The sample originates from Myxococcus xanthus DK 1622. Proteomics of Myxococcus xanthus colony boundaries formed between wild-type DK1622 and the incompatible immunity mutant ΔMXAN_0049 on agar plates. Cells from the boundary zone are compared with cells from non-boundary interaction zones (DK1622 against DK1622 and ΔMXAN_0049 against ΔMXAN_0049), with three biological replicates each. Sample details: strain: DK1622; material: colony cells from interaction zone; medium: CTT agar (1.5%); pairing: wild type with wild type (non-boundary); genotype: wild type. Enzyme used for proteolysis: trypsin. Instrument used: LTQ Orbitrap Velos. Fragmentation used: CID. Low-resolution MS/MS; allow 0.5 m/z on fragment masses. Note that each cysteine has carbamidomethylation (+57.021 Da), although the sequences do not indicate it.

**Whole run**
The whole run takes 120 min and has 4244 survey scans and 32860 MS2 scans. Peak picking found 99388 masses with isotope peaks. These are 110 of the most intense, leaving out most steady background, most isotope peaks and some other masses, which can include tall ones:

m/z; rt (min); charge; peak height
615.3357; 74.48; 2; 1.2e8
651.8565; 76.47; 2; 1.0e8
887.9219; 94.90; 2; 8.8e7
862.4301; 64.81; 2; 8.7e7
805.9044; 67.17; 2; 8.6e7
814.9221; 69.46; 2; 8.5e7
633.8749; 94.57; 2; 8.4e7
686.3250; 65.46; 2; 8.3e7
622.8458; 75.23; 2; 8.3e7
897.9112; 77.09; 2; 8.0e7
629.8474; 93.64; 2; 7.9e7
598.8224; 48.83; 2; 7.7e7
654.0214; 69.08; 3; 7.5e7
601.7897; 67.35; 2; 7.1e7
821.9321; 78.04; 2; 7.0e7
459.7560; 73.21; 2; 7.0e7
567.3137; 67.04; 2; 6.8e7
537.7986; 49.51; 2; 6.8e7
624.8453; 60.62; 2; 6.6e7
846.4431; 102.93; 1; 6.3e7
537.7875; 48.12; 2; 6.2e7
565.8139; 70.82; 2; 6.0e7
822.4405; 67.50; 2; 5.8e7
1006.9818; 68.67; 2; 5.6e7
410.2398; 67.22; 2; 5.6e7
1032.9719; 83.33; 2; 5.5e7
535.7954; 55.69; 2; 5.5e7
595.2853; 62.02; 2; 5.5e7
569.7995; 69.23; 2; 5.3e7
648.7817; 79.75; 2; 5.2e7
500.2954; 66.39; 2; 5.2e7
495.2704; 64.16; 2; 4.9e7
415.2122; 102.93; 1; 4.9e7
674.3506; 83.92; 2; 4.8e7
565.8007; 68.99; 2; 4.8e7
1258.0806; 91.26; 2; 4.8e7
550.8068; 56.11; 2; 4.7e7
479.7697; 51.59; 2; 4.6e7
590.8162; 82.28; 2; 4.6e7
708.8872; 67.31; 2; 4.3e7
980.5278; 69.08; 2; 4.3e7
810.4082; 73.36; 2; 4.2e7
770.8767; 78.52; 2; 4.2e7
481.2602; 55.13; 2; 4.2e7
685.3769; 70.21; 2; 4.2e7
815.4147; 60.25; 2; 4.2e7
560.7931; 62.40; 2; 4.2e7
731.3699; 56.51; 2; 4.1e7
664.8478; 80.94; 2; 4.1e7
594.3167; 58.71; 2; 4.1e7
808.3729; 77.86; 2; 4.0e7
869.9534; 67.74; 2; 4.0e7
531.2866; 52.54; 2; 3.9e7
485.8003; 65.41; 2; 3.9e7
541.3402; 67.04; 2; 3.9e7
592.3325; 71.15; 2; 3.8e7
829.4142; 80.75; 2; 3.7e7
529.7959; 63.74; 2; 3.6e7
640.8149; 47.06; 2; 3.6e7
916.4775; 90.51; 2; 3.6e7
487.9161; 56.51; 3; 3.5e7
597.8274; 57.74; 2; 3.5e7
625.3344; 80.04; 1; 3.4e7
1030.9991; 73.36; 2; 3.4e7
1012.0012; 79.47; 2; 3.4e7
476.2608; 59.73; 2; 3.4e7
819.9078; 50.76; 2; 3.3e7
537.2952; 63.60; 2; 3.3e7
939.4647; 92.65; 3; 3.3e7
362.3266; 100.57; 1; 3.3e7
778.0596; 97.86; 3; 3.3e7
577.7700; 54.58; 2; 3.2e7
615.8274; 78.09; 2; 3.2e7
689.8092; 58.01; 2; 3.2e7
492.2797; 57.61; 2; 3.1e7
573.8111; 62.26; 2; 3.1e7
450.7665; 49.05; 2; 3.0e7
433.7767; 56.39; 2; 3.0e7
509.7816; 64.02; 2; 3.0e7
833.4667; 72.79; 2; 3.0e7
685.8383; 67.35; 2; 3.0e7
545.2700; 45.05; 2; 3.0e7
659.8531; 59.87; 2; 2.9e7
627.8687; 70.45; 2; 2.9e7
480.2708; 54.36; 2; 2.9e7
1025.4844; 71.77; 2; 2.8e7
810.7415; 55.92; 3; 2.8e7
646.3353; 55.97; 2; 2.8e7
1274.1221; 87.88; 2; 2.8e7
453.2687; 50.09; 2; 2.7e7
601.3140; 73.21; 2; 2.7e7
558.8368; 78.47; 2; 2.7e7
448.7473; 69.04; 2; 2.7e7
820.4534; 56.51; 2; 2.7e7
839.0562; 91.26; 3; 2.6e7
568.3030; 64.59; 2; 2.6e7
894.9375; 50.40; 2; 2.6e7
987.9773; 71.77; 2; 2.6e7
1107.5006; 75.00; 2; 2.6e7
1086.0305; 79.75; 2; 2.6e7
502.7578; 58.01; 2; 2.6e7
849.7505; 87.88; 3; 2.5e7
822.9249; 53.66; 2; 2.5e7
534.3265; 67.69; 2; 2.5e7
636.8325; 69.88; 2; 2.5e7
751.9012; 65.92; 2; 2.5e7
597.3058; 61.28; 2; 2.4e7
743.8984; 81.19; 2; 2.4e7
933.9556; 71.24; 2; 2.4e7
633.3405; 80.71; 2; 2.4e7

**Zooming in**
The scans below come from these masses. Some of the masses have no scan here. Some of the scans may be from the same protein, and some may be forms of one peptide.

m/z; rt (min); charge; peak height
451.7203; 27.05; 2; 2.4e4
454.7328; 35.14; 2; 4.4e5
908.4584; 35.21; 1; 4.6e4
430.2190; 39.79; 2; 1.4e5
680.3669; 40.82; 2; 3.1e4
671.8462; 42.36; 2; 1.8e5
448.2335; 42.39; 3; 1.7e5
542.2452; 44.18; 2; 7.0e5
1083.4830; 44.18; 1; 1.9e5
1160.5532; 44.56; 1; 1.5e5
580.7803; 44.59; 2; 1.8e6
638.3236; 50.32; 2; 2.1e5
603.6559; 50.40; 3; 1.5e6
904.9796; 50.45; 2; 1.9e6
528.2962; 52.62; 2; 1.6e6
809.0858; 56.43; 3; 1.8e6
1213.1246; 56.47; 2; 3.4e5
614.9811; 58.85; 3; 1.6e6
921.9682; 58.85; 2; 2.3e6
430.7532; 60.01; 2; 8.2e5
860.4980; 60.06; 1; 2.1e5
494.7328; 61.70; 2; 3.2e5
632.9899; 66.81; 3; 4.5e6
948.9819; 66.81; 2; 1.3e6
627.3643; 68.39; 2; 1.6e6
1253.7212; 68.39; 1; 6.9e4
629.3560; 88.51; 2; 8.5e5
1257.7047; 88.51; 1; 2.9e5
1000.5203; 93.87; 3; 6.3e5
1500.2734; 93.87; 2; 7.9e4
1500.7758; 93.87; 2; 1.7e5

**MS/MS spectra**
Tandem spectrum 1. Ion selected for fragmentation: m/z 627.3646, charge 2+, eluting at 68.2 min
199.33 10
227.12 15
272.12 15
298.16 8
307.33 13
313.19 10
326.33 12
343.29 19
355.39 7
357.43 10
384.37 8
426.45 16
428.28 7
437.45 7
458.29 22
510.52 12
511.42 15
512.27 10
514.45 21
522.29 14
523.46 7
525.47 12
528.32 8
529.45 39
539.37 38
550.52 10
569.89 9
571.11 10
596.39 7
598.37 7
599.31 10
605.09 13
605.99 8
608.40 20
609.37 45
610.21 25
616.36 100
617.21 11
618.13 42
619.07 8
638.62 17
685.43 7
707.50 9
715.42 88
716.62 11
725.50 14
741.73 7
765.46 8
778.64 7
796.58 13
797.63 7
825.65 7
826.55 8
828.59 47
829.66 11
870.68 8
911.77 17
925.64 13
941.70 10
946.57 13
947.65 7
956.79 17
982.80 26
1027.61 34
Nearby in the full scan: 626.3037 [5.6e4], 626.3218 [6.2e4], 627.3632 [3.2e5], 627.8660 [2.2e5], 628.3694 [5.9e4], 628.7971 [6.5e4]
Likeliest peptide: LLAQLVSADAPR
Match confidence: 99%
Protein: PEGA domain-containing protein (MXAN_5743, Q1D0E3)
Peaks accounted for: a2 = 199.33 | b2 = 227.12 | y2 = 272.12 | b3 = 298.16 | y3-NH3 = 326.33 | y3 = 343.29 | b4 = 426.45 | y4 = 458.29 | a5 or y5-H2O = 511.42 | y10++ = 514.45 | b5-NH3 = 522.29 | y5 = 529.45 | b5 = 539.37 | y11++ = 571.11 | y6-H2O = 598.37 | y6-NH3 = 599.31 | y6 = 616.36 | y6 isotope = 617.21 | p-H2O++ = 618.13 | b6 = 638.62 | b7-H2O = 707.50 | y7 = 715.42 | b7 = 725.50 | b8-H2O = 778.64 | b8 = 796.58 | b8 isotope = 797.63 | y8 = 828.59 | y8 isotope = 829.66 | b9 = 911.77 | y9 = 956.79 | b10 = 982.80 | y10 = 1027.61

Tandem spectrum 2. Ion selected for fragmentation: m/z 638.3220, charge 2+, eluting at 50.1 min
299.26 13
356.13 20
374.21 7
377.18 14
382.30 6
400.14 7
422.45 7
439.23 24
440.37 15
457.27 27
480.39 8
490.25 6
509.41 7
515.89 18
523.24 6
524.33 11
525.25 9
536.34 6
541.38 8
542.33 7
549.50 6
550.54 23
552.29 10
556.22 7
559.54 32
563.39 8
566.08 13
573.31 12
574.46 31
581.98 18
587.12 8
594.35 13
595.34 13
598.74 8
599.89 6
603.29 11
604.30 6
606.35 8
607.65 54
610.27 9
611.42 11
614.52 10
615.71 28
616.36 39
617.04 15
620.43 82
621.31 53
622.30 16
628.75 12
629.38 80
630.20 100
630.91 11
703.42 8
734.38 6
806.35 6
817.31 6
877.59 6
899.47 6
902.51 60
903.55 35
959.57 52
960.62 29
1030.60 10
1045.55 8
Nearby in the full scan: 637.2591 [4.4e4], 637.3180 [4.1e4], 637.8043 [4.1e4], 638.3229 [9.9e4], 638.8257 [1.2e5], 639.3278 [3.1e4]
Likeliest peptide: GTSAGPSDIITEK
Match confidence: 99%
Protein: Peptidase, M16 (Pitrilysin) family (MXAN_1141, Q1DD72)
Peaks accounted for: b4-H2O = 299.26 | b5-H2O = 356.13 | b5 = 374.21 | y3 = 377.18 | y9++ = 480.39 | y4 = 490.25 | y10++ = 515.89 | y11++ = 559.54 | y5 = 603.29 | p-H2O++ = 629.38 | p-NH3++ = 630.20 | b10 = 899.47 | y8 = 902.51 | y8 isotope = 903.55 | y9 = 959.57 | y9 isotope = 960.62 | y10 = 1030.60

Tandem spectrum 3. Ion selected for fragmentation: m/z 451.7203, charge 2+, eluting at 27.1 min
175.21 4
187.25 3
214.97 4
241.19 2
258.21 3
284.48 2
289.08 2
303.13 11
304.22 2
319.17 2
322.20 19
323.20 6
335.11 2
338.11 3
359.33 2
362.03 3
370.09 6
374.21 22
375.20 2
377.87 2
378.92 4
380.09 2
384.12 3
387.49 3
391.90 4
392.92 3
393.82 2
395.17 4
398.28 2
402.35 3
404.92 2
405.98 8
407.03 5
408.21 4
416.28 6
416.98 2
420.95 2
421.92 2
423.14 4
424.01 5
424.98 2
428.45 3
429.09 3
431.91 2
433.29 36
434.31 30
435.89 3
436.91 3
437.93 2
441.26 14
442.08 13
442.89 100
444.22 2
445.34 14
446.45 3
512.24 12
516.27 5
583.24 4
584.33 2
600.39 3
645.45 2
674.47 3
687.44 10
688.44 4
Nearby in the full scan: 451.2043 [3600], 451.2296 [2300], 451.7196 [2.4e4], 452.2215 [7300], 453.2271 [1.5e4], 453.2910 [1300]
Likeliest peptide: QEEAAAQR
Match confidence: 90%
Protein: PEGA domain-containing protein (MXAN_5743, Q1D0E3)
Peaks accounted for: y1 = 175.21 | b2-NH3 = 241.19 | b2 = 258.21 | y2 = 303.13 | b3-NH3 = 370.09 | y3 = 374.21 | y3 isotope = 375.20 | b4-NH3 = 441.26 | p-H2O++ = 442.89 | y4 = 445.34 | y4 isotope = 446.45 | b5-NH3 = 512.24 | y5 = 516.27 | b6-NH3 = 583.24 | b6-NH3 isotope = 584.33 | b6 = 600.39

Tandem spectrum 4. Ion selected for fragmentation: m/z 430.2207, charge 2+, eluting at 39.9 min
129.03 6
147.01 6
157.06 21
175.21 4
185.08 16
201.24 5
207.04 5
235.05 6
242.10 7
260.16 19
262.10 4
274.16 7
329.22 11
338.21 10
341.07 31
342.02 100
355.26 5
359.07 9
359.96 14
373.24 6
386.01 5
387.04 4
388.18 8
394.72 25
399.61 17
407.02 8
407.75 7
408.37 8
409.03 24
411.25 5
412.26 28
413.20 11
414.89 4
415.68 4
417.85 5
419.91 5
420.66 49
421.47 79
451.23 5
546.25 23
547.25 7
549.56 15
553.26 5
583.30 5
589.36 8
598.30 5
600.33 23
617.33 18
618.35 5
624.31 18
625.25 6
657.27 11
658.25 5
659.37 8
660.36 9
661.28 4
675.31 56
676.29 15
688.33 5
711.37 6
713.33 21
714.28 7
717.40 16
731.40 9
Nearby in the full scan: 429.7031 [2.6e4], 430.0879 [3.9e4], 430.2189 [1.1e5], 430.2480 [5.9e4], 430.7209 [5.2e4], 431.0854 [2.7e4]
Likeliest peptide: ALEHFDK
Match confidence: 99%
Protein: PEGA domain-containing protein (MXAN_5743, Q1D0E3)
Peaks accounted for: y1 = 147.01 | a2 = 157.06 | b2 = 185.08 | y2 = 262.10 | y5++ = 338.21 | y6++ = 394.72 | p-H2O++ = 421.47 | b4 = 451.23 | y4 = 546.25 | y4 isotope = 547.25 | b5 = 598.30 | y5-H2O = 657.27 | y5 = 675.31 | y5 isotope = 676.29 | b6 = 713.33 | b6 isotope = 714.28

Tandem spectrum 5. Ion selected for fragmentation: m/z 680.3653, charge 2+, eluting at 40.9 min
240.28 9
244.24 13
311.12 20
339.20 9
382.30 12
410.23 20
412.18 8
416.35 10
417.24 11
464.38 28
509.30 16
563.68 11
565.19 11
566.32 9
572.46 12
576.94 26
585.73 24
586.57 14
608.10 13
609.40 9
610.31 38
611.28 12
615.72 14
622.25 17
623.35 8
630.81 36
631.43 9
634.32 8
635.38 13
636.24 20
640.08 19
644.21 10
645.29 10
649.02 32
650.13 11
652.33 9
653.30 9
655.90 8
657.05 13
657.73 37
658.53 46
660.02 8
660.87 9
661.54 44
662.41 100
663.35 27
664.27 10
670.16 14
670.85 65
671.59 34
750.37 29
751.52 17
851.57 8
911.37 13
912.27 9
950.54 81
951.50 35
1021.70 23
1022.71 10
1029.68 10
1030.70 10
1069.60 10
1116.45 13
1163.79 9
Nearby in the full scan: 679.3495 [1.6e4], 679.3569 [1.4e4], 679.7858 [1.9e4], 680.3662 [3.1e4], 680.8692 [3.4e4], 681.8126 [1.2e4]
Likeliest peptide: VPAAAPQDTPPAPK
Match confidence: 99%
Protein: PEGA domain-containing protein (MXAN_5743, Q1D0E3)
Peaks accounted for: y2 = 244.24 | a4 = 311.12 | b4 = 339.20 | a5 = 382.30 | b5 = 410.23 | y4 = 412.18 | y5 = 509.30 | y6 = 610.31 | y6 isotope = 611.28 | y13++ = 630.81 | b7 = 635.38 | p-H2O++ = 671.59 | b8 = 750.37 | b8 isotope = 751.52 | b9 = 851.57 | y9 = 950.54 | y9 isotope = 951.50 | b12 = 1116.45

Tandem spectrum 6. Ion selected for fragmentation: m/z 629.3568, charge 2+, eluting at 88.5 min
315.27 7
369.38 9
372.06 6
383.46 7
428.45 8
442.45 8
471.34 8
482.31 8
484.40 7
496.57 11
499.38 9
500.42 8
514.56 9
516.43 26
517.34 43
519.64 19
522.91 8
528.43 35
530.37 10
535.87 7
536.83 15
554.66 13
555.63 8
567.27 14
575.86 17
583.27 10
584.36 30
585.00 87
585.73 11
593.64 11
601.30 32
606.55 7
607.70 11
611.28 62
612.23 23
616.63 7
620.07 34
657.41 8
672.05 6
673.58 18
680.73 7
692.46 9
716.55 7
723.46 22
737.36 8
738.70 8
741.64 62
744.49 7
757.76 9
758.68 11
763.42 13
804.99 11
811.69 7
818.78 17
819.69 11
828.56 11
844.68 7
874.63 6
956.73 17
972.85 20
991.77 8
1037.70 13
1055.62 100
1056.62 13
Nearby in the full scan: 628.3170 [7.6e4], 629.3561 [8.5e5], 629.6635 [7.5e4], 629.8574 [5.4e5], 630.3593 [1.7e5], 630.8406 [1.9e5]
Likeliest peptide: ELGTLAGVSQVLA
Match confidence: 99%
Protein: PEGA domain-containing protein (MXAN_5743, Q1D0E3)
Peaks accounted for: b4-H2O = 383.46 | y5-H2O = 499.38 | b5 = 514.56 | y5 = 517.34 | y6 = 616.63 | p-H2O++ = 620.07 | y7 = 673.58 | b8-H2O = 723.46 | b8 = 741.64 | y8 = 744.49 | b9 = 828.56 | b10 = 956.73 | b11-H2O = 1037.70 | b11 = 1055.62 | b11 isotope = 1056.62

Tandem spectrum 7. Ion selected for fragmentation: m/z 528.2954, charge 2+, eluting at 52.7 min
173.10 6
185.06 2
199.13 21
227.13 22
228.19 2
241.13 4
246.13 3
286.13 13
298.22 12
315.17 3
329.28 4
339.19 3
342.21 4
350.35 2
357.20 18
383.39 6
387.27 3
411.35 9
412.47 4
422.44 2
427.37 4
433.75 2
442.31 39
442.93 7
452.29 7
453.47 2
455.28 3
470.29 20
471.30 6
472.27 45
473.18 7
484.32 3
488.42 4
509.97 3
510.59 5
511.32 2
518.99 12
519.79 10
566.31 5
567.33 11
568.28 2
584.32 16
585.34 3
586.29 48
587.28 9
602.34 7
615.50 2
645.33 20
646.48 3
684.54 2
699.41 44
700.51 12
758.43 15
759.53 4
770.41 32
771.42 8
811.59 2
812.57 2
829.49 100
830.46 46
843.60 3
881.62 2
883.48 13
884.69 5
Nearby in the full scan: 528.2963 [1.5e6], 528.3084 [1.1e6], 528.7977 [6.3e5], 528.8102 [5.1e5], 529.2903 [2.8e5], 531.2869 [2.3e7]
Likeliest peptide: TALALNPEAR
Match confidence: 99%
Protein: PEGA domain-containing protein (MXAN_5743, Q1D0E3)
Peaks accounted for: b2 = 173.10 | y2 = 246.13 | b3 = 286.13 | a4 = 329.28 | b4-H2O = 339.19 | b4 = 357.20 | y8++ = 442.31 | b5-H2O = 452.29 | b5-H2O isotope = 453.47 | y4-NH3 = 455.28 | b5 = 470.29 | b5 isotope = 471.30 | y4 = 472.27 | y4 isotope = 473.18 | b6-H2O = 566.31 | b6-NH3 = 567.33 | b6 = 584.32 | b6 isotope = 585.34 | y5 = 586.29 | y5 isotope = 587.28 | y6 = 699.41 | y6 isotope = 700.51 | y7 = 770.41 | y7 isotope = 771.42 | y8 = 883.48

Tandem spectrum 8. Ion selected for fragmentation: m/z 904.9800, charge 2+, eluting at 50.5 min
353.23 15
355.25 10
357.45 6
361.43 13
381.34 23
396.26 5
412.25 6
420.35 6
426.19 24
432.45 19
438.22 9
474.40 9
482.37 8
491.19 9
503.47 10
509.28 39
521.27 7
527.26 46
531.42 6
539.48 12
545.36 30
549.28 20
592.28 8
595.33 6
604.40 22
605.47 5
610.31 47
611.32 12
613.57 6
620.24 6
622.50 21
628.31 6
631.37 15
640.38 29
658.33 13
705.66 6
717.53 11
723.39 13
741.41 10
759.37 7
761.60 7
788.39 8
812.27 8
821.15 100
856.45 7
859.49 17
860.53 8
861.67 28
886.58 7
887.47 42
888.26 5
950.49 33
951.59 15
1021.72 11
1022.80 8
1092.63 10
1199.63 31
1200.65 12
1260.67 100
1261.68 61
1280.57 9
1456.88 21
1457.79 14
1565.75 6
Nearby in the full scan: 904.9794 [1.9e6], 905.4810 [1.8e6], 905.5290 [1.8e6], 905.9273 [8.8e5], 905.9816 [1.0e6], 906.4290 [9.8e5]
Compared with scan 5, this peptide measures about 449.23 Da heavier. Recurring here: that scan's y4, y5, y6 and y9. Moved by the same mass: scan 5's b4 to 788.39 (b9 here), b5 to 859.49 (b10 here), b8 to 1199.63 (b13 here), b12 to 1565.75 (b17 here).
Likeliest peptide: PAPSPVPAAAPQDTPPAPK
Match confidence: 99%
Protein: PEGA domain-containing protein (MXAN_5743, Q1D0E3)
Peaks accounted for: b4 = 353.23 | y4 = 412.25 | y5 = 509.28 | a6 = 521.27 | b6-H2O = 531.42 | b6 = 549.28 | y6-H2O = 592.28 | y6 = 610.31 | y6 isotope = 611.32 | b7-H2O = 628.31 | b8 = 717.53 | b9 = 788.39 | y17++ = 821.15 | y18++ = 856.45 | b10 = 859.49 | b10 isotope = 860.53 | y9 = 950.49 | y9 isotope = 951.59 | y10 = 1021.72 | y10 isotope = 1022.80 | y11 = 1092.63 | b13 = 1199.63 | b13 isotope = 1200.65 | y13 = 1260.67 | y13 isotope = 1261.68 | y15 = 1456.88 | y15 isotope = 1457.79 | b17 = 1565.75

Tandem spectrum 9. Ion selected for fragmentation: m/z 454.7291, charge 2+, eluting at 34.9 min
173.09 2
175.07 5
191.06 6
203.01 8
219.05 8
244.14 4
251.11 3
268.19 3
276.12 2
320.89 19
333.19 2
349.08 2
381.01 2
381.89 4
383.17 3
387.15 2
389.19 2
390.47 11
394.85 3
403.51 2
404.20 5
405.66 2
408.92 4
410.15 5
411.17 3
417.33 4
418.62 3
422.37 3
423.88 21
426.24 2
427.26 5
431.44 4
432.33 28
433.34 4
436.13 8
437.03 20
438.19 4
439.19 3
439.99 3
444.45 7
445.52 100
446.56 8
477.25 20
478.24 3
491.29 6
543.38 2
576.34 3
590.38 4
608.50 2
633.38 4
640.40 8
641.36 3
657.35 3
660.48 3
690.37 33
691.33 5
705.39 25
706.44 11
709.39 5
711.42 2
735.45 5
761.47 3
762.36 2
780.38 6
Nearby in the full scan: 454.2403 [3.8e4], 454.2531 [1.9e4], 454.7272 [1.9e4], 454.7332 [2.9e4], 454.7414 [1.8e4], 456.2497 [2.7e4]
Likeliest peptide: FAGGVSNTR
Match confidence: 99%
Protein: PEGA domain-containing protein (MXAN_5743, Q1D0E3)
Peaks accounted for: y1 = 175.07 | a2 = 191.06 | b2 = 219.05 | b4 = 333.19 | y3 = 390.47 | b5 = 432.33 | b5 isotope = 433.34 | p-H2O++ = 445.52 | y4 = 477.25 | y4 isotope = 478.24 | y5 = 576.34 | y7 = 690.37 | y7 isotope = 691.33 | y8 = 761.47

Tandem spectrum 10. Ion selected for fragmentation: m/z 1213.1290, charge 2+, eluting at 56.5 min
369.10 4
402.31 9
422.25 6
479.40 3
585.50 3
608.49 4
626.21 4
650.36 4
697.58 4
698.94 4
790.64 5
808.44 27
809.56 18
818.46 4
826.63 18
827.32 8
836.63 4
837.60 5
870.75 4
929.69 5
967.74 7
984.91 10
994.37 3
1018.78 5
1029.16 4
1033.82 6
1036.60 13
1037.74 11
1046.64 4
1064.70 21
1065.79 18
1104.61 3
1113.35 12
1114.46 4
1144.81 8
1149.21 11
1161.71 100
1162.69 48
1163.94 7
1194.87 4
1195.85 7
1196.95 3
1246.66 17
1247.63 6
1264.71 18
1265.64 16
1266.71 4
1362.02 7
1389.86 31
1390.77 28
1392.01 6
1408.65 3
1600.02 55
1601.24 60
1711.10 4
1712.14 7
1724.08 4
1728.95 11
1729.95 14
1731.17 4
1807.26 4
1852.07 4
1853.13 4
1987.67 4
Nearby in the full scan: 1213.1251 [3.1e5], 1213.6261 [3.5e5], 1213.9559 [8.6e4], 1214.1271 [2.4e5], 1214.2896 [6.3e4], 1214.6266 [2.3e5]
Likeliest peptide: EAPAAEKEPLPMPPPPAQTAPASK
Match confidence: 99%
Protein: PEGA domain-containing protein (MXAN_5743, Q1D0E3)
Peaks accounted for: y4 = 402.31 | b5-H2O = 422.25 | b7 = 697.58 | b8-H2O = 808.44 | b8-H2O isotope = 809.56 | b8 = 826.63 | y10 = 967.74 | y20++ = 1029.16 | b10 = 1036.60 | y11-H2O = 1046.64 | y11 = 1064.70 | y11 isotope = 1065.79 | y22++ = 1113.35 | y12 = 1161.71 | y12 isotope = 1162.69 | b12-H2O = 1246.66 | b12 = 1264.71 | b12 isotope = 1265.64 | y14 = 1389.86 | y14 isotope = 1390.77 | y16 = 1600.02 | y17-H2O = 1711.10 | b17 = 1724.08 | y17 = 1728.95 | y17 isotope = 1729.95 | b18 = 1852.07 | b18 isotope = 1853.13

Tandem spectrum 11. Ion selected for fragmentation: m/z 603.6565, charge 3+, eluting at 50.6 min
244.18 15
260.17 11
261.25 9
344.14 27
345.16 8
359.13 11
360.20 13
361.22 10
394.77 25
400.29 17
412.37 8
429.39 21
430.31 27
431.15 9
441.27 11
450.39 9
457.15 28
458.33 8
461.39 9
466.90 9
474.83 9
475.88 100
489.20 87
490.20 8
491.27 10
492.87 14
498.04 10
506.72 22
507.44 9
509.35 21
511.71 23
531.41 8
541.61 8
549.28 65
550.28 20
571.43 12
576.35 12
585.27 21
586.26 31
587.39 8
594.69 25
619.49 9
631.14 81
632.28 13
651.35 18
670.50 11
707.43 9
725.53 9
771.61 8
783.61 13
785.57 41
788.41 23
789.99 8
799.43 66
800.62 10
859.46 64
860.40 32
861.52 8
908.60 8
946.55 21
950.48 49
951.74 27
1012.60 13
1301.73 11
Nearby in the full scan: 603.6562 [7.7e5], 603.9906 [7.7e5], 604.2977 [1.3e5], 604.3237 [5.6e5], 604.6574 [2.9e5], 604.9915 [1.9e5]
Same neutral mass as scan 8, at another charge and at about the same time. Recurring here: that scan's b6, b9, b10, y4, y5 and y9.
Likeliest peptide: PAPSPVPAAAPQDTPPAPK
Match confidence: 90%
Protein: PEGA domain-containing protein (MXAN_5743, Q1D0E3)
Peaks accounted for: y2 = 244.18 | b9++ = 394.77 | y4 = 412.37 | b10++ = 430.31 | y9++ = 475.88 | y5-H2O = 491.27 | y5 = 509.35 | b6 = 549.28 | b6 isotope = 550.28 | y13++ = 631.14 | b17++ = 783.61 | b9 = 788.41 | b10 = 859.46 | b10 isotope = 860.40 | y9 = 950.48

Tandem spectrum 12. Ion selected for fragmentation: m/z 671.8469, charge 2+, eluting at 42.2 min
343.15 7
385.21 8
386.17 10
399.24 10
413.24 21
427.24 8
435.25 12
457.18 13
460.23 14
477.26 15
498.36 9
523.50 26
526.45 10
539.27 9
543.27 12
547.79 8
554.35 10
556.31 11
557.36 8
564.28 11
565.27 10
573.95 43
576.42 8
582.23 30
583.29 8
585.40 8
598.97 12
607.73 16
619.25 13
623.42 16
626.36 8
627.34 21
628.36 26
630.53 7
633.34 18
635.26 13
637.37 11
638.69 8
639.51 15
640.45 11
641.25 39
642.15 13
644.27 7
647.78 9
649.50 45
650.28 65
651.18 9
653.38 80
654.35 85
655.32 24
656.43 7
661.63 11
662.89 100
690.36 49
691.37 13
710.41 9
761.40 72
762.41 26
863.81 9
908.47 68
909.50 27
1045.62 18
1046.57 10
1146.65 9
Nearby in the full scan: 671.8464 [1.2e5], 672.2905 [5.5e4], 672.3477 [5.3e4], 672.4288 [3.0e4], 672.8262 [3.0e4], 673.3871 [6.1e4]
Against scan 9, this peptide measures about 434.24 Da heavier. The peaks in common include scan 9's y4, y5, y7 and y8. Shifted by that mass: that scan's b2 to 653.38 (b6 here).
Likeliest peptide: PVTHFAGGVSNTR
Match confidence: 99%
Protein: PEGA domain-containing protein (MXAN_5743, Q1D0E3)
Peaks accounted for: b4 = 435.25 | y4-NH3 = 460.23 | y4 = 477.26 | y10++ = 523.50 | a5 = 554.35 | b5-H2O = 564.28 | y11++ = 573.95 | y5 = 576.42 | b5 = 582.23 | b5 isotope = 583.29 | y12++ = 623.42 | y6 = 633.34 | b6-H2O = 635.26 | b6 = 653.38 | p-H2O++ = 662.89 | y7 = 690.36 | y7 isotope = 691.37 | b7 = 710.41 | y8 = 761.40 | y8 isotope = 762.41 | y9 = 908.47 | y9 isotope = 909.50 | y10 = 1045.62 | y10 isotope = 1046.57 | y11 = 1146.65

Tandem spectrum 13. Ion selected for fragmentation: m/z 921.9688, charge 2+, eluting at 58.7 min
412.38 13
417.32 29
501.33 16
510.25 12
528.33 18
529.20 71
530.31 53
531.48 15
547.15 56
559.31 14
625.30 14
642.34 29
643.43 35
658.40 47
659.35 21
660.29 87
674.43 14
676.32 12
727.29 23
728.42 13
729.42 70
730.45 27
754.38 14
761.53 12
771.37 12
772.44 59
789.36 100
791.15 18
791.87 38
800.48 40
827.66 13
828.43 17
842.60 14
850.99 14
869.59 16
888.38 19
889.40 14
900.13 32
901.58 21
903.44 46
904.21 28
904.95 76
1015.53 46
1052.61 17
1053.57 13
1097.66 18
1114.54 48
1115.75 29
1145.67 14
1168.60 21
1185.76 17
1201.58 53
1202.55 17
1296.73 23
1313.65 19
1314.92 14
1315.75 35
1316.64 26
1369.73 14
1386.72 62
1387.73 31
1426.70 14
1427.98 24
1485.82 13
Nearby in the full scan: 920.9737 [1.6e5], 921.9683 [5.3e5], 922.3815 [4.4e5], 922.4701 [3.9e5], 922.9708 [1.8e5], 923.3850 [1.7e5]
Likeliest peptide: AASQVANGENTAAQLEIR
Match confidence: 99%
Protein: PEGA domain-containing protein (MXAN_5743, Q1D0E3)
Peaks accounted for: y3 = 417.32 | b6-H2O = 510.25 | b6 = 528.33 | b7-NH3 = 625.30 | b7 = 642.34 | y5 = 658.40 | y5 isotope = 659.35 | y6 = 729.42 | y6 isotope = 730.45 | y7 = 800.48 | b9 = 828.43 | y16++ = 850.99 | y8 = 901.58 | y9 = 1015.53 | b12 = 1114.54 | b13-NH3 = 1168.60 | y11 = 1201.58 | y11 isotope = 1202.55 | b14 = 1313.65 | y12 = 1315.75 | y12 isotope = 1316.64 | y13 = 1386.72 | y13 isotope = 1387.73 | b15 = 1426.70 | y14 = 1485.82

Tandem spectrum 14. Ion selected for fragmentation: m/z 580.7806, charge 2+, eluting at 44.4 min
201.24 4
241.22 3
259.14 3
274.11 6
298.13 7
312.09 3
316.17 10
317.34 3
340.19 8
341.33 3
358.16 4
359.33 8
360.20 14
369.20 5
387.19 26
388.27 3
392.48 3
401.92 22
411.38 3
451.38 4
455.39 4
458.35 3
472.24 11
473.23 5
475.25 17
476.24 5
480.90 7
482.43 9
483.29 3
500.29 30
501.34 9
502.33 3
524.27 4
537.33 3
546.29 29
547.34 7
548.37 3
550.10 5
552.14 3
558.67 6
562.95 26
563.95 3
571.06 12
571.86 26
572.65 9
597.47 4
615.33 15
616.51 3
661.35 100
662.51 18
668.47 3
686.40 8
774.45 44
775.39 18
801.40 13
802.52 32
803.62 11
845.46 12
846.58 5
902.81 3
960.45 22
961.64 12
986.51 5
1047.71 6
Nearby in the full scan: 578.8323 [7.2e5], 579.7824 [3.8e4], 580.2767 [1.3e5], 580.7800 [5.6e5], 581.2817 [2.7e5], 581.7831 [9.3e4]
Likeliest peptide: LSDALDADGQR
Match confidence: 99%
Protein: PEGA domain-containing protein (MXAN_5743, Q1D0E3)
Peaks accounted for: b2 = 201.24 | b3-H2O = 298.13 | b3 = 316.17 | y3 = 360.20 | b4-H2O = 369.20 | b4 = 387.19 | b4 isotope = 388.27 | y4 = 475.25 | y4 isotope = 476.24 | y9++ = 480.90 | b5 = 500.29 | b5 isotope = 501.34 | y10++ = 524.27 | y5 = 546.29 | y5 isotope = 547.34 | p-H2O++ = 571.86 | b6 = 615.33 | b6 isotope = 616.51 | y6 = 661.35 | y6 isotope = 662.51 | b7-H2O = 668.47 | b7 = 686.40 | y7 = 774.45 | y7 isotope = 775.39 | b8 = 801.40 | y8 = 845.46 | y8 isotope = 846.58 | y9 = 960.45 | y9 isotope = 961.64 | b10 = 986.51

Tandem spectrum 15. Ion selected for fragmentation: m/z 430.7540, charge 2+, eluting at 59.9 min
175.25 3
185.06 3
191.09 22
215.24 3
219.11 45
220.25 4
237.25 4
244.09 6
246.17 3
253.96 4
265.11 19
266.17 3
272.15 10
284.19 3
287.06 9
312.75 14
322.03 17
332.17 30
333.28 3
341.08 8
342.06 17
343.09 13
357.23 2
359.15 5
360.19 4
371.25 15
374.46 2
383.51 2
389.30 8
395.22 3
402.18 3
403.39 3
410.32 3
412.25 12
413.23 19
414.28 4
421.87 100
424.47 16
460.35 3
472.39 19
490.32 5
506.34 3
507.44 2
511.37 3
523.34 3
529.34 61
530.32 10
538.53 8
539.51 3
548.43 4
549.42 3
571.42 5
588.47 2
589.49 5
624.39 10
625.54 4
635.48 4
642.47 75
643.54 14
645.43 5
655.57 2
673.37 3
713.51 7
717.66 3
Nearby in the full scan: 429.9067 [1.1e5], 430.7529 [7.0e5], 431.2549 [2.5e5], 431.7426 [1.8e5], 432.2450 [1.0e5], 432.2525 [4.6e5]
Likeliest peptide: FALGTVPR
Match confidence: 99%
Protein: PEGA domain-containing protein (MXAN_5743, Q1D0E3)
Peaks accounted for: y1 = 175.25 | a2 = 191.09 | b2 = 219.11 | y5++ = 265.11 | y2 = 272.15 | y6++ = 322.03 | b3 = 332.17 | y3 = 371.25 | b4 = 389.30 | p-H2O++ = 421.87 | y4 = 472.39 | b5 = 490.32 | y5-H2O = 511.37 | y5 = 529.34 | y5 isotope = 530.32 | b6-H2O = 571.42 | b6 = 589.49 | y6-H2O = 624.39 | y6 = 642.47 | y6 isotope = 643.54 | y7 = 713.51

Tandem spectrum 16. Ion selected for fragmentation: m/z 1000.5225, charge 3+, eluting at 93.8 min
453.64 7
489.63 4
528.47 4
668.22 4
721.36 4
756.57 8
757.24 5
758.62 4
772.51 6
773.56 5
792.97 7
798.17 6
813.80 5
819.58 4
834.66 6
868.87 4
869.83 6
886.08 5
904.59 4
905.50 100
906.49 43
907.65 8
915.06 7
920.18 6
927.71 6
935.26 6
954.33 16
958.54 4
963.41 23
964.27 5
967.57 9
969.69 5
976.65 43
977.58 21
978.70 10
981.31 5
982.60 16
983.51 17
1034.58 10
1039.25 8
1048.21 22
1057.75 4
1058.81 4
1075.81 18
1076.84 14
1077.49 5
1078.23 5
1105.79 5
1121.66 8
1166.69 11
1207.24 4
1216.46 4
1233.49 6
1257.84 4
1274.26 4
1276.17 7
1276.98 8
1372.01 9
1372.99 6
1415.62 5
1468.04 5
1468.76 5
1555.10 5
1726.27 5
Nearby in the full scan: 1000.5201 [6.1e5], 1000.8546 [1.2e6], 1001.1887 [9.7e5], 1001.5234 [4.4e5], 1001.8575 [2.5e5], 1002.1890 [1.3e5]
Likeliest peptide: GISPVDVADLTAADHYVTVVAPGYALTQR
Match confidence: 90%
Protein: PEGA domain-containing protein (MXAN_5743, Q1D0E3)
Peaks accounted for: b16++ = 813.80 | y8 = 905.50 | y8 isotope = 906.49 | b19-H2O++ = 954.33 | b19++ = 963.41 | b10 = 967.57 | y9 = 976.65 | y9 isotope = 977.58 | b21-H2O++ = 1039.25 | b21++ = 1048.21 | y10-H2O = 1057.75 | y10 = 1075.81 | y10 isotope = 1076.84 | b12-H2O = 1121.66 | y22++ = 1166.69 | y23++ = 1216.46 | y12-H2O = 1257.84 | y26++ = 1372.01 | y27++ = 1415.62

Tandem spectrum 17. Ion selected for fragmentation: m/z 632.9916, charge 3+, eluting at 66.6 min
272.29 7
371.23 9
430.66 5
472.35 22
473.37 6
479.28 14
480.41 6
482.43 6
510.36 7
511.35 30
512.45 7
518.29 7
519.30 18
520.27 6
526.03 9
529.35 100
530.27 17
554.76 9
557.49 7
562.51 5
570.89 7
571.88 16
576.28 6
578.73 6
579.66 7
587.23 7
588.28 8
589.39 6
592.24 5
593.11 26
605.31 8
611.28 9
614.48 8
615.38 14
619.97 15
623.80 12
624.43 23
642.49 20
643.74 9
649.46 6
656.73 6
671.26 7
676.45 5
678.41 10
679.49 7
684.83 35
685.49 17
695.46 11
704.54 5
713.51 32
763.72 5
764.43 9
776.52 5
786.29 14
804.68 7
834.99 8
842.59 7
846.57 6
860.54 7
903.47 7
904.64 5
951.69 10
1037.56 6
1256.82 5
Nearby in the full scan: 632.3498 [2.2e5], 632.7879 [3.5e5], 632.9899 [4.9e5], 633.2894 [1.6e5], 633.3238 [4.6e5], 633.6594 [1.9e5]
Relative to scan 15, this peptide measures about 1036.46 Da heavier. Shared peaks include that scan's y2, y3, y4, y5, y6 and y7.
Likeliest peptide: LDVSDGHNQAFALGTVPR
Match confidence: 99%
Protein: PEGA domain-containing protein (MXAN_5743, Q1D0E3)
Peaks accounted for: y2 = 272.29 | y3 = 371.23 | y4 = 472.35 | y4 isotope = 473.37 | b10-H2O++ = 510.36 | y5-H2O = 511.35 | y5-H2O isotope = 512.45 | b10++ = 519.30 | y5 = 529.35 | b11++ = 593.11 | y6-H2O = 624.43 | y6 = 642.49 | b13++ or y13++ = 684.83 | y7-H2O = 695.46 | y7 = 713.51 | y15-H2O++ = 776.52 | y16++ = 834.99 | y8-H2O = 842.59 | y8 = 860.54 | b10 = 1037.56

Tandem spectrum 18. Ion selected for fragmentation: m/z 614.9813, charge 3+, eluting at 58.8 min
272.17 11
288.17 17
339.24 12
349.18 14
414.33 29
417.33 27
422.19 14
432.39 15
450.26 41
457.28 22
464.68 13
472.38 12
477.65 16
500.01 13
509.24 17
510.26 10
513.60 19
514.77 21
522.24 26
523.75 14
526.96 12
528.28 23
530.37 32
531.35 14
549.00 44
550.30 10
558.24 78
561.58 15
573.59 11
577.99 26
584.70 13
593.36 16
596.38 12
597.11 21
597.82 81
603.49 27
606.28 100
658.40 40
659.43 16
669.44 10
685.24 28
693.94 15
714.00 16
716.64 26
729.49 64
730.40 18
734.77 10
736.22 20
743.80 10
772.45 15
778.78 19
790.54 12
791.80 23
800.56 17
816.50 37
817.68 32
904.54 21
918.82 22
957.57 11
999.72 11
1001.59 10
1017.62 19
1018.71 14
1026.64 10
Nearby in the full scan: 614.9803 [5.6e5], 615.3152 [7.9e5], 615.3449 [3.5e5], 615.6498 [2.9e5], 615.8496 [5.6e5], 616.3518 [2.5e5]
The same neutral mass as scan 13, in a different charge state and at about the same time. The peaks in common include that scan's b6, y3, y5, y6 and y7.
Likeliest peptide: AASQVANGENTAAQLEIR
Match confidence: 99%
Protein: PEGA domain-containing protein (MXAN_5743, Q1D0E3)
Peaks accounted for: y2 = 288.17 | y3 = 417.33 | b5 = 457.28 | b11++ = 522.24 | b6 = 528.28 | y4 = 530.37 | y4 isotope = 531.35 | b12-H2O++ = 549.00 | b12++ = 558.24 | b13++ = 593.36 | y5 = 658.40 | y5 isotope = 659.43 | y13++ = 693.94 | b15++ = 714.00 | y6 = 729.49 | y6 isotope = 730.40 | y7 = 800.56

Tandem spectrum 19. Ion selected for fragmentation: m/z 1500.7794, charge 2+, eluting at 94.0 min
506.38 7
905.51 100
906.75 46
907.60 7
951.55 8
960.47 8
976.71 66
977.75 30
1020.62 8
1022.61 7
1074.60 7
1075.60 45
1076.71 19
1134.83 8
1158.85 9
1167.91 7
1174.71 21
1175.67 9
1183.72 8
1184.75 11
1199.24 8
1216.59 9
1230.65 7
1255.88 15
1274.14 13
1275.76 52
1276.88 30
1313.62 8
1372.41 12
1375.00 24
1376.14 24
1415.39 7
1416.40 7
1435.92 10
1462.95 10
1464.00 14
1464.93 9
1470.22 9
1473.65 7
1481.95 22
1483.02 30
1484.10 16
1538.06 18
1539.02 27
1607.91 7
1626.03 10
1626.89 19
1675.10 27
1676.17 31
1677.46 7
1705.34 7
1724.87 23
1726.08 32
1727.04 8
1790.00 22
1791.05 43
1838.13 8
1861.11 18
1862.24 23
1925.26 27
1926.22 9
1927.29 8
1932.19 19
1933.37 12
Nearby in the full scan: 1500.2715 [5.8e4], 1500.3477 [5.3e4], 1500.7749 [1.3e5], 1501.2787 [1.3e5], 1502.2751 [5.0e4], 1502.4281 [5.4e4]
Likeliest peptide: GISPVDVADLTAADHYVTVVAPGYALTQR isolated at M+1
Match confidence: 98%
Protein: PEGA domain-containing protein (MXAN_5743, Q1D0E3)
Peaks accounted for: y8 = 905.51 | y9 = 976.71 | y9 isotope = 977.75 | y10 = 1075.60 | y10 isotope = 1076.71 | y11 = 1174.71 | y11 isotope = 1175.67 | y23++ = 1216.59 | y24++ = 1274.14 | y12 = 1275.76 | y12 isotope = 1276.88 | y13 = 1375.00 | y13 isotope = 1376.14 | y27++ = 1415.39 | b15 = 1462.95 | y14 = 1538.06 | b16-H2O = 1607.91 | b16 = 1626.03 | y15 = 1675.10 | y15 isotope = 1676.17 | b17 = 1724.87 | y16 = 1790.00 | y17 = 1861.11 | y17 isotope = 1862.24 | b19 = 1925.26 | b19 isotope = 1926.22 | y18 = 1932.19 | y18 isotope = 1933.37

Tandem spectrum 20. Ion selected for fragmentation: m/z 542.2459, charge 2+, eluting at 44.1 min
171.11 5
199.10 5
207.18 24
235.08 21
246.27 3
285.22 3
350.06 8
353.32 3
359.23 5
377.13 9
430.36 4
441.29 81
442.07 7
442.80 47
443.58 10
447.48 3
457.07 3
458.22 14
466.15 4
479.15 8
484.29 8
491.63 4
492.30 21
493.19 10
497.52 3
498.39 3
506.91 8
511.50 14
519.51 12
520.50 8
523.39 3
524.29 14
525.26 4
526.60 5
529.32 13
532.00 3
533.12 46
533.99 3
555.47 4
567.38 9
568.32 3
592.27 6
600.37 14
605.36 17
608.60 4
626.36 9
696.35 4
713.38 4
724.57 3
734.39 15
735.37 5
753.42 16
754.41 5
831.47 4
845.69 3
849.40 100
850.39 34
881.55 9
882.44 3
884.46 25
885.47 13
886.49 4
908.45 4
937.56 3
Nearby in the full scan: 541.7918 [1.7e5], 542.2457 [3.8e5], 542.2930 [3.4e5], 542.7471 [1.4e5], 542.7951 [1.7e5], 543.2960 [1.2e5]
Likeliest peptide: AYDELDTEK
Match confidence: 99%
Protein: PEGA domain-containing protein (MXAN_5743, Q1D0E3)
Peaks accounted for: a2 = 207.18 | b2 = 235.08 | b3 = 350.06 | y3-H2O = 359.23 | y3 = 377.13 | b4 = 479.15 | y4 = 492.30 | p-H2O++ = 533.12 | b5 = 592.27 | y5 = 605.36 | y6 = 734.39 | y6 isotope = 735.37 | y7-H2O = 831.47 | y7 = 849.40 | y7 isotope = 850.39

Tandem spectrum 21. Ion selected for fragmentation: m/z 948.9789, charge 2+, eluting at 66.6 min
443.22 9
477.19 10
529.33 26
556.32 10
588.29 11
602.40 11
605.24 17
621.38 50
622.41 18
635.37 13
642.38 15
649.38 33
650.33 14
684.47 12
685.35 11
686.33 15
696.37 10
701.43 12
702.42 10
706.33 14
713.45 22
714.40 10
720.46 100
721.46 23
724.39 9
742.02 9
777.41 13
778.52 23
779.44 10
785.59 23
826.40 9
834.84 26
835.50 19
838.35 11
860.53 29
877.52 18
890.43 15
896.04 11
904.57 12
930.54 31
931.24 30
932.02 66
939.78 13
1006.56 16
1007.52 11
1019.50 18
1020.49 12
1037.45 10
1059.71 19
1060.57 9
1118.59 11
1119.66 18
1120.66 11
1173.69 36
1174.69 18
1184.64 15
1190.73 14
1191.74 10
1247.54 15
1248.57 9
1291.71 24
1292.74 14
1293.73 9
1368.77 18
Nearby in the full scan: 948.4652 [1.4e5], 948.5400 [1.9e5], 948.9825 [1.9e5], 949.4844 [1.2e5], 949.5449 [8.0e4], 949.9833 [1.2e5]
The same neutral mass as scan 17, at another charge and at about the same time. Shared peaks include scan 17's b10, y5, y6, y7 and y8.
Likeliest peptide: LDVSDGHNQAFALGTVPR
Match confidence: 99%
Protein: PEGA domain-containing protein (MXAN_5743, Q1D0E3)
Peaks accounted for: y5 = 529.33 | y6 = 642.38 | y13++ = 684.47 | a7 or y7-NH3 = 696.37 | b7-H2O = 706.33 | y7 = 713.45 | y7 isotope = 714.40 | b7 = 724.39 | y14++ = 742.02 | y15++ = 785.59 | b8 = 838.35 | y8 = 860.53 | y9 = 931.24 | b10-H2O = 1019.50 | b10 = 1037.45 | y10 = 1059.71 | y10 isotope = 1060.57 | y11 = 1173.69 | y11 isotope = 1174.69 | b11 = 1184.64 | b13 = 1368.77

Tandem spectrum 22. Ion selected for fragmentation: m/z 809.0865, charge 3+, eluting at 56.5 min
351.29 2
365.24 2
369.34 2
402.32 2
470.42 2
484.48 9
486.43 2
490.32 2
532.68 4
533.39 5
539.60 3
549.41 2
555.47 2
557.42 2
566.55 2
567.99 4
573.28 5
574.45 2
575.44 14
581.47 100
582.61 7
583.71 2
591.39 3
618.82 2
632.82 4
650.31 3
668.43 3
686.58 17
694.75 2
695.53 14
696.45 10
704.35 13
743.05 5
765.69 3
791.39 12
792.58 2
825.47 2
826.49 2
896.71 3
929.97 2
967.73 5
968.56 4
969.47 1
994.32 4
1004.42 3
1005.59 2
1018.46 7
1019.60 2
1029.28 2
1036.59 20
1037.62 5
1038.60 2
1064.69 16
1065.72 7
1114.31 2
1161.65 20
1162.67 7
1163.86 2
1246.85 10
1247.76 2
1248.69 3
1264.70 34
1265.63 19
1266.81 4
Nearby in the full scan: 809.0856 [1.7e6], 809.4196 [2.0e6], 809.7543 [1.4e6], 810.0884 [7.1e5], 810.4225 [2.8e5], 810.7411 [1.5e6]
Same neutral mass as scan 10, at another charge and at about the same time. Shared peaks include scan 10's b8, b10, b12, y4, y10 and y12.
Likeliest peptide: EAPAAEKEPLPMPPPPAQTAPASK
Match confidence: 90%
Protein: PEGA domain-containing protein (MXAN_5743, Q1D0E3)
Peaks accounted for: b4 = 369.34 | y4 = 402.32 | y10++ = 484.48 | y12++ = 581.47 | b12++ = 632.82 | y14-H2O++ or y20+++ = 686.58 | y14++ = 695.53 | y16-H2O++ = 791.39 | b8 = 826.49 | y10 = 967.73 | y10 isotope = 968.56 | b10 = 1036.59 | b10 isotope = 1037.62 | y11 or y21++ = 1064.69 | y12 = 1161.65 | y12 isotope = 1162.67 | b12 = 1264.70 | b12 isotope = 1265.63

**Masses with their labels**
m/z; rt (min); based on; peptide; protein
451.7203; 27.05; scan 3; QEEAAAQR; PEGA domain-containing protein (Q1D0E3)
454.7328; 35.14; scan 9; FAGGVSNTR; PEGA domain-containing protein (Q1D0E3)
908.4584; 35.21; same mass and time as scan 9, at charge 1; FAGGVSNTR; PEGA domain-containing protein (Q1D0E3)
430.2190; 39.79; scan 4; ALEHFDK; PEGA domain-containing protein (Q1D0E3)
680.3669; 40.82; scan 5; VPAAAPQDTPPAPK; PEGA domain-containing protein (Q1D0E3)
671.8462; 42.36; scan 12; PVTHFAGGVSNTR; PEGA domain-containing protein (Q1D0E3)
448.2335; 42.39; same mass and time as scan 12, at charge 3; PVTHFAGGVSNTR; PEGA domain-containing protein (Q1D0E3)
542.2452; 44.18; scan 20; AYDELDTEK; PEGA domain-containing protein (Q1D0E3)
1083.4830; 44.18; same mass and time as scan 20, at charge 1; AYDELDTEK; PEGA domain-containing protein (Q1D0E3)
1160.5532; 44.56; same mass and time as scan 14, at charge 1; LSDALDADGQR; PEGA domain-containing protein (Q1D0E3)
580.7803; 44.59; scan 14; LSDALDADGQR; PEGA domain-containing protein (Q1D0E3)
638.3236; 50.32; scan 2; GTSAGPSDIITEK; Peptidase, M16 (Pitrilysin) family (Q1DD72)
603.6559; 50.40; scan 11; PAPSPVPAAAPQDTPPAPK; PEGA domain-containing protein (Q1D0E3)
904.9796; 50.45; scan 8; PAPSPVPAAAPQDTPPAPK; PEGA domain-containing protein (Q1D0E3)
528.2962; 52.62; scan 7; TALALNPEAR; PEGA domain-containing protein (Q1D0E3)
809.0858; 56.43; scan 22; EAPAAEKEPLPMPPPPAQTAPASK; PEGA domain-containing protein (Q1D0E3)
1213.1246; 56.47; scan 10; EAPAAEKEPLPMPPPPAQTAPASK; PEGA domain-containing protein (Q1D0E3)
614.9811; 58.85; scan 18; AASQVANGENTAAQLEIR; PEGA domain-containing protein (Q1D0E3)
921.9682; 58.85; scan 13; AASQVANGENTAAQLEIR; PEGA domain-containing protein (Q1D0E3)
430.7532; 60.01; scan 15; FALGTVPR; PEGA domain-containing protein (Q1D0E3)
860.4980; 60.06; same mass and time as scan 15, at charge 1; FALGTVPR; PEGA domain-containing protein (Q1D0E3)
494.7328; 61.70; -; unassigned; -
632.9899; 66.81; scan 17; LDVSDGHNQAFALGTVPR; PEGA domain-containing protein (Q1D0E3)
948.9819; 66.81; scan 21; LDVSDGHNQAFALGTVPR; PEGA domain-containing protein (Q1D0E3)
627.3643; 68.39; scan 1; LLAQLVSADAPR; PEGA domain-containing protein (Q1D0E3)
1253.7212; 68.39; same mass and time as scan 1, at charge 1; LLAQLVSADAPR; PEGA domain-containing protein (Q1D0E3)
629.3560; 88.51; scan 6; ELGTLAGVSQVLA; PEGA domain-containing protein (Q1D0E3)
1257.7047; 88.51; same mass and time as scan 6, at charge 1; ELGTLAGVSQVLA; PEGA domain-containing protein (Q1D0E3)
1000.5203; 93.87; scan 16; GISPVDVADLTAADHYVTVVAPGYALTQR; PEGA domain-containing protein (Q1D0E3)
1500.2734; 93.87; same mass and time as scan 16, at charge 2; GISPVDVADLTAADHYVTVVAPGYALTQR; PEGA domain-containing protein (Q1D0E3)
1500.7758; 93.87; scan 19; GISPVDVADLTAADHYVTVVAPGYALTQR isolated at M+1; PEGA domain-containing protein (Q1D0E3)

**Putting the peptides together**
- Scans 1, 3, 4, 5, 6, 7, 8, 9, 10, 11, 12, 13, 14, 15, 16, 17, 18, 19, 20, 21 and 22: 16 peptides of PEGA domain-containing protein (MXAN_5743, Q1D0E3). These scans cover residues 92-102, 121-136, 161-188, 236-264, 306-318, 337-354, 365-376, 381-393, 485-527 and 570-577 of its 608 residues.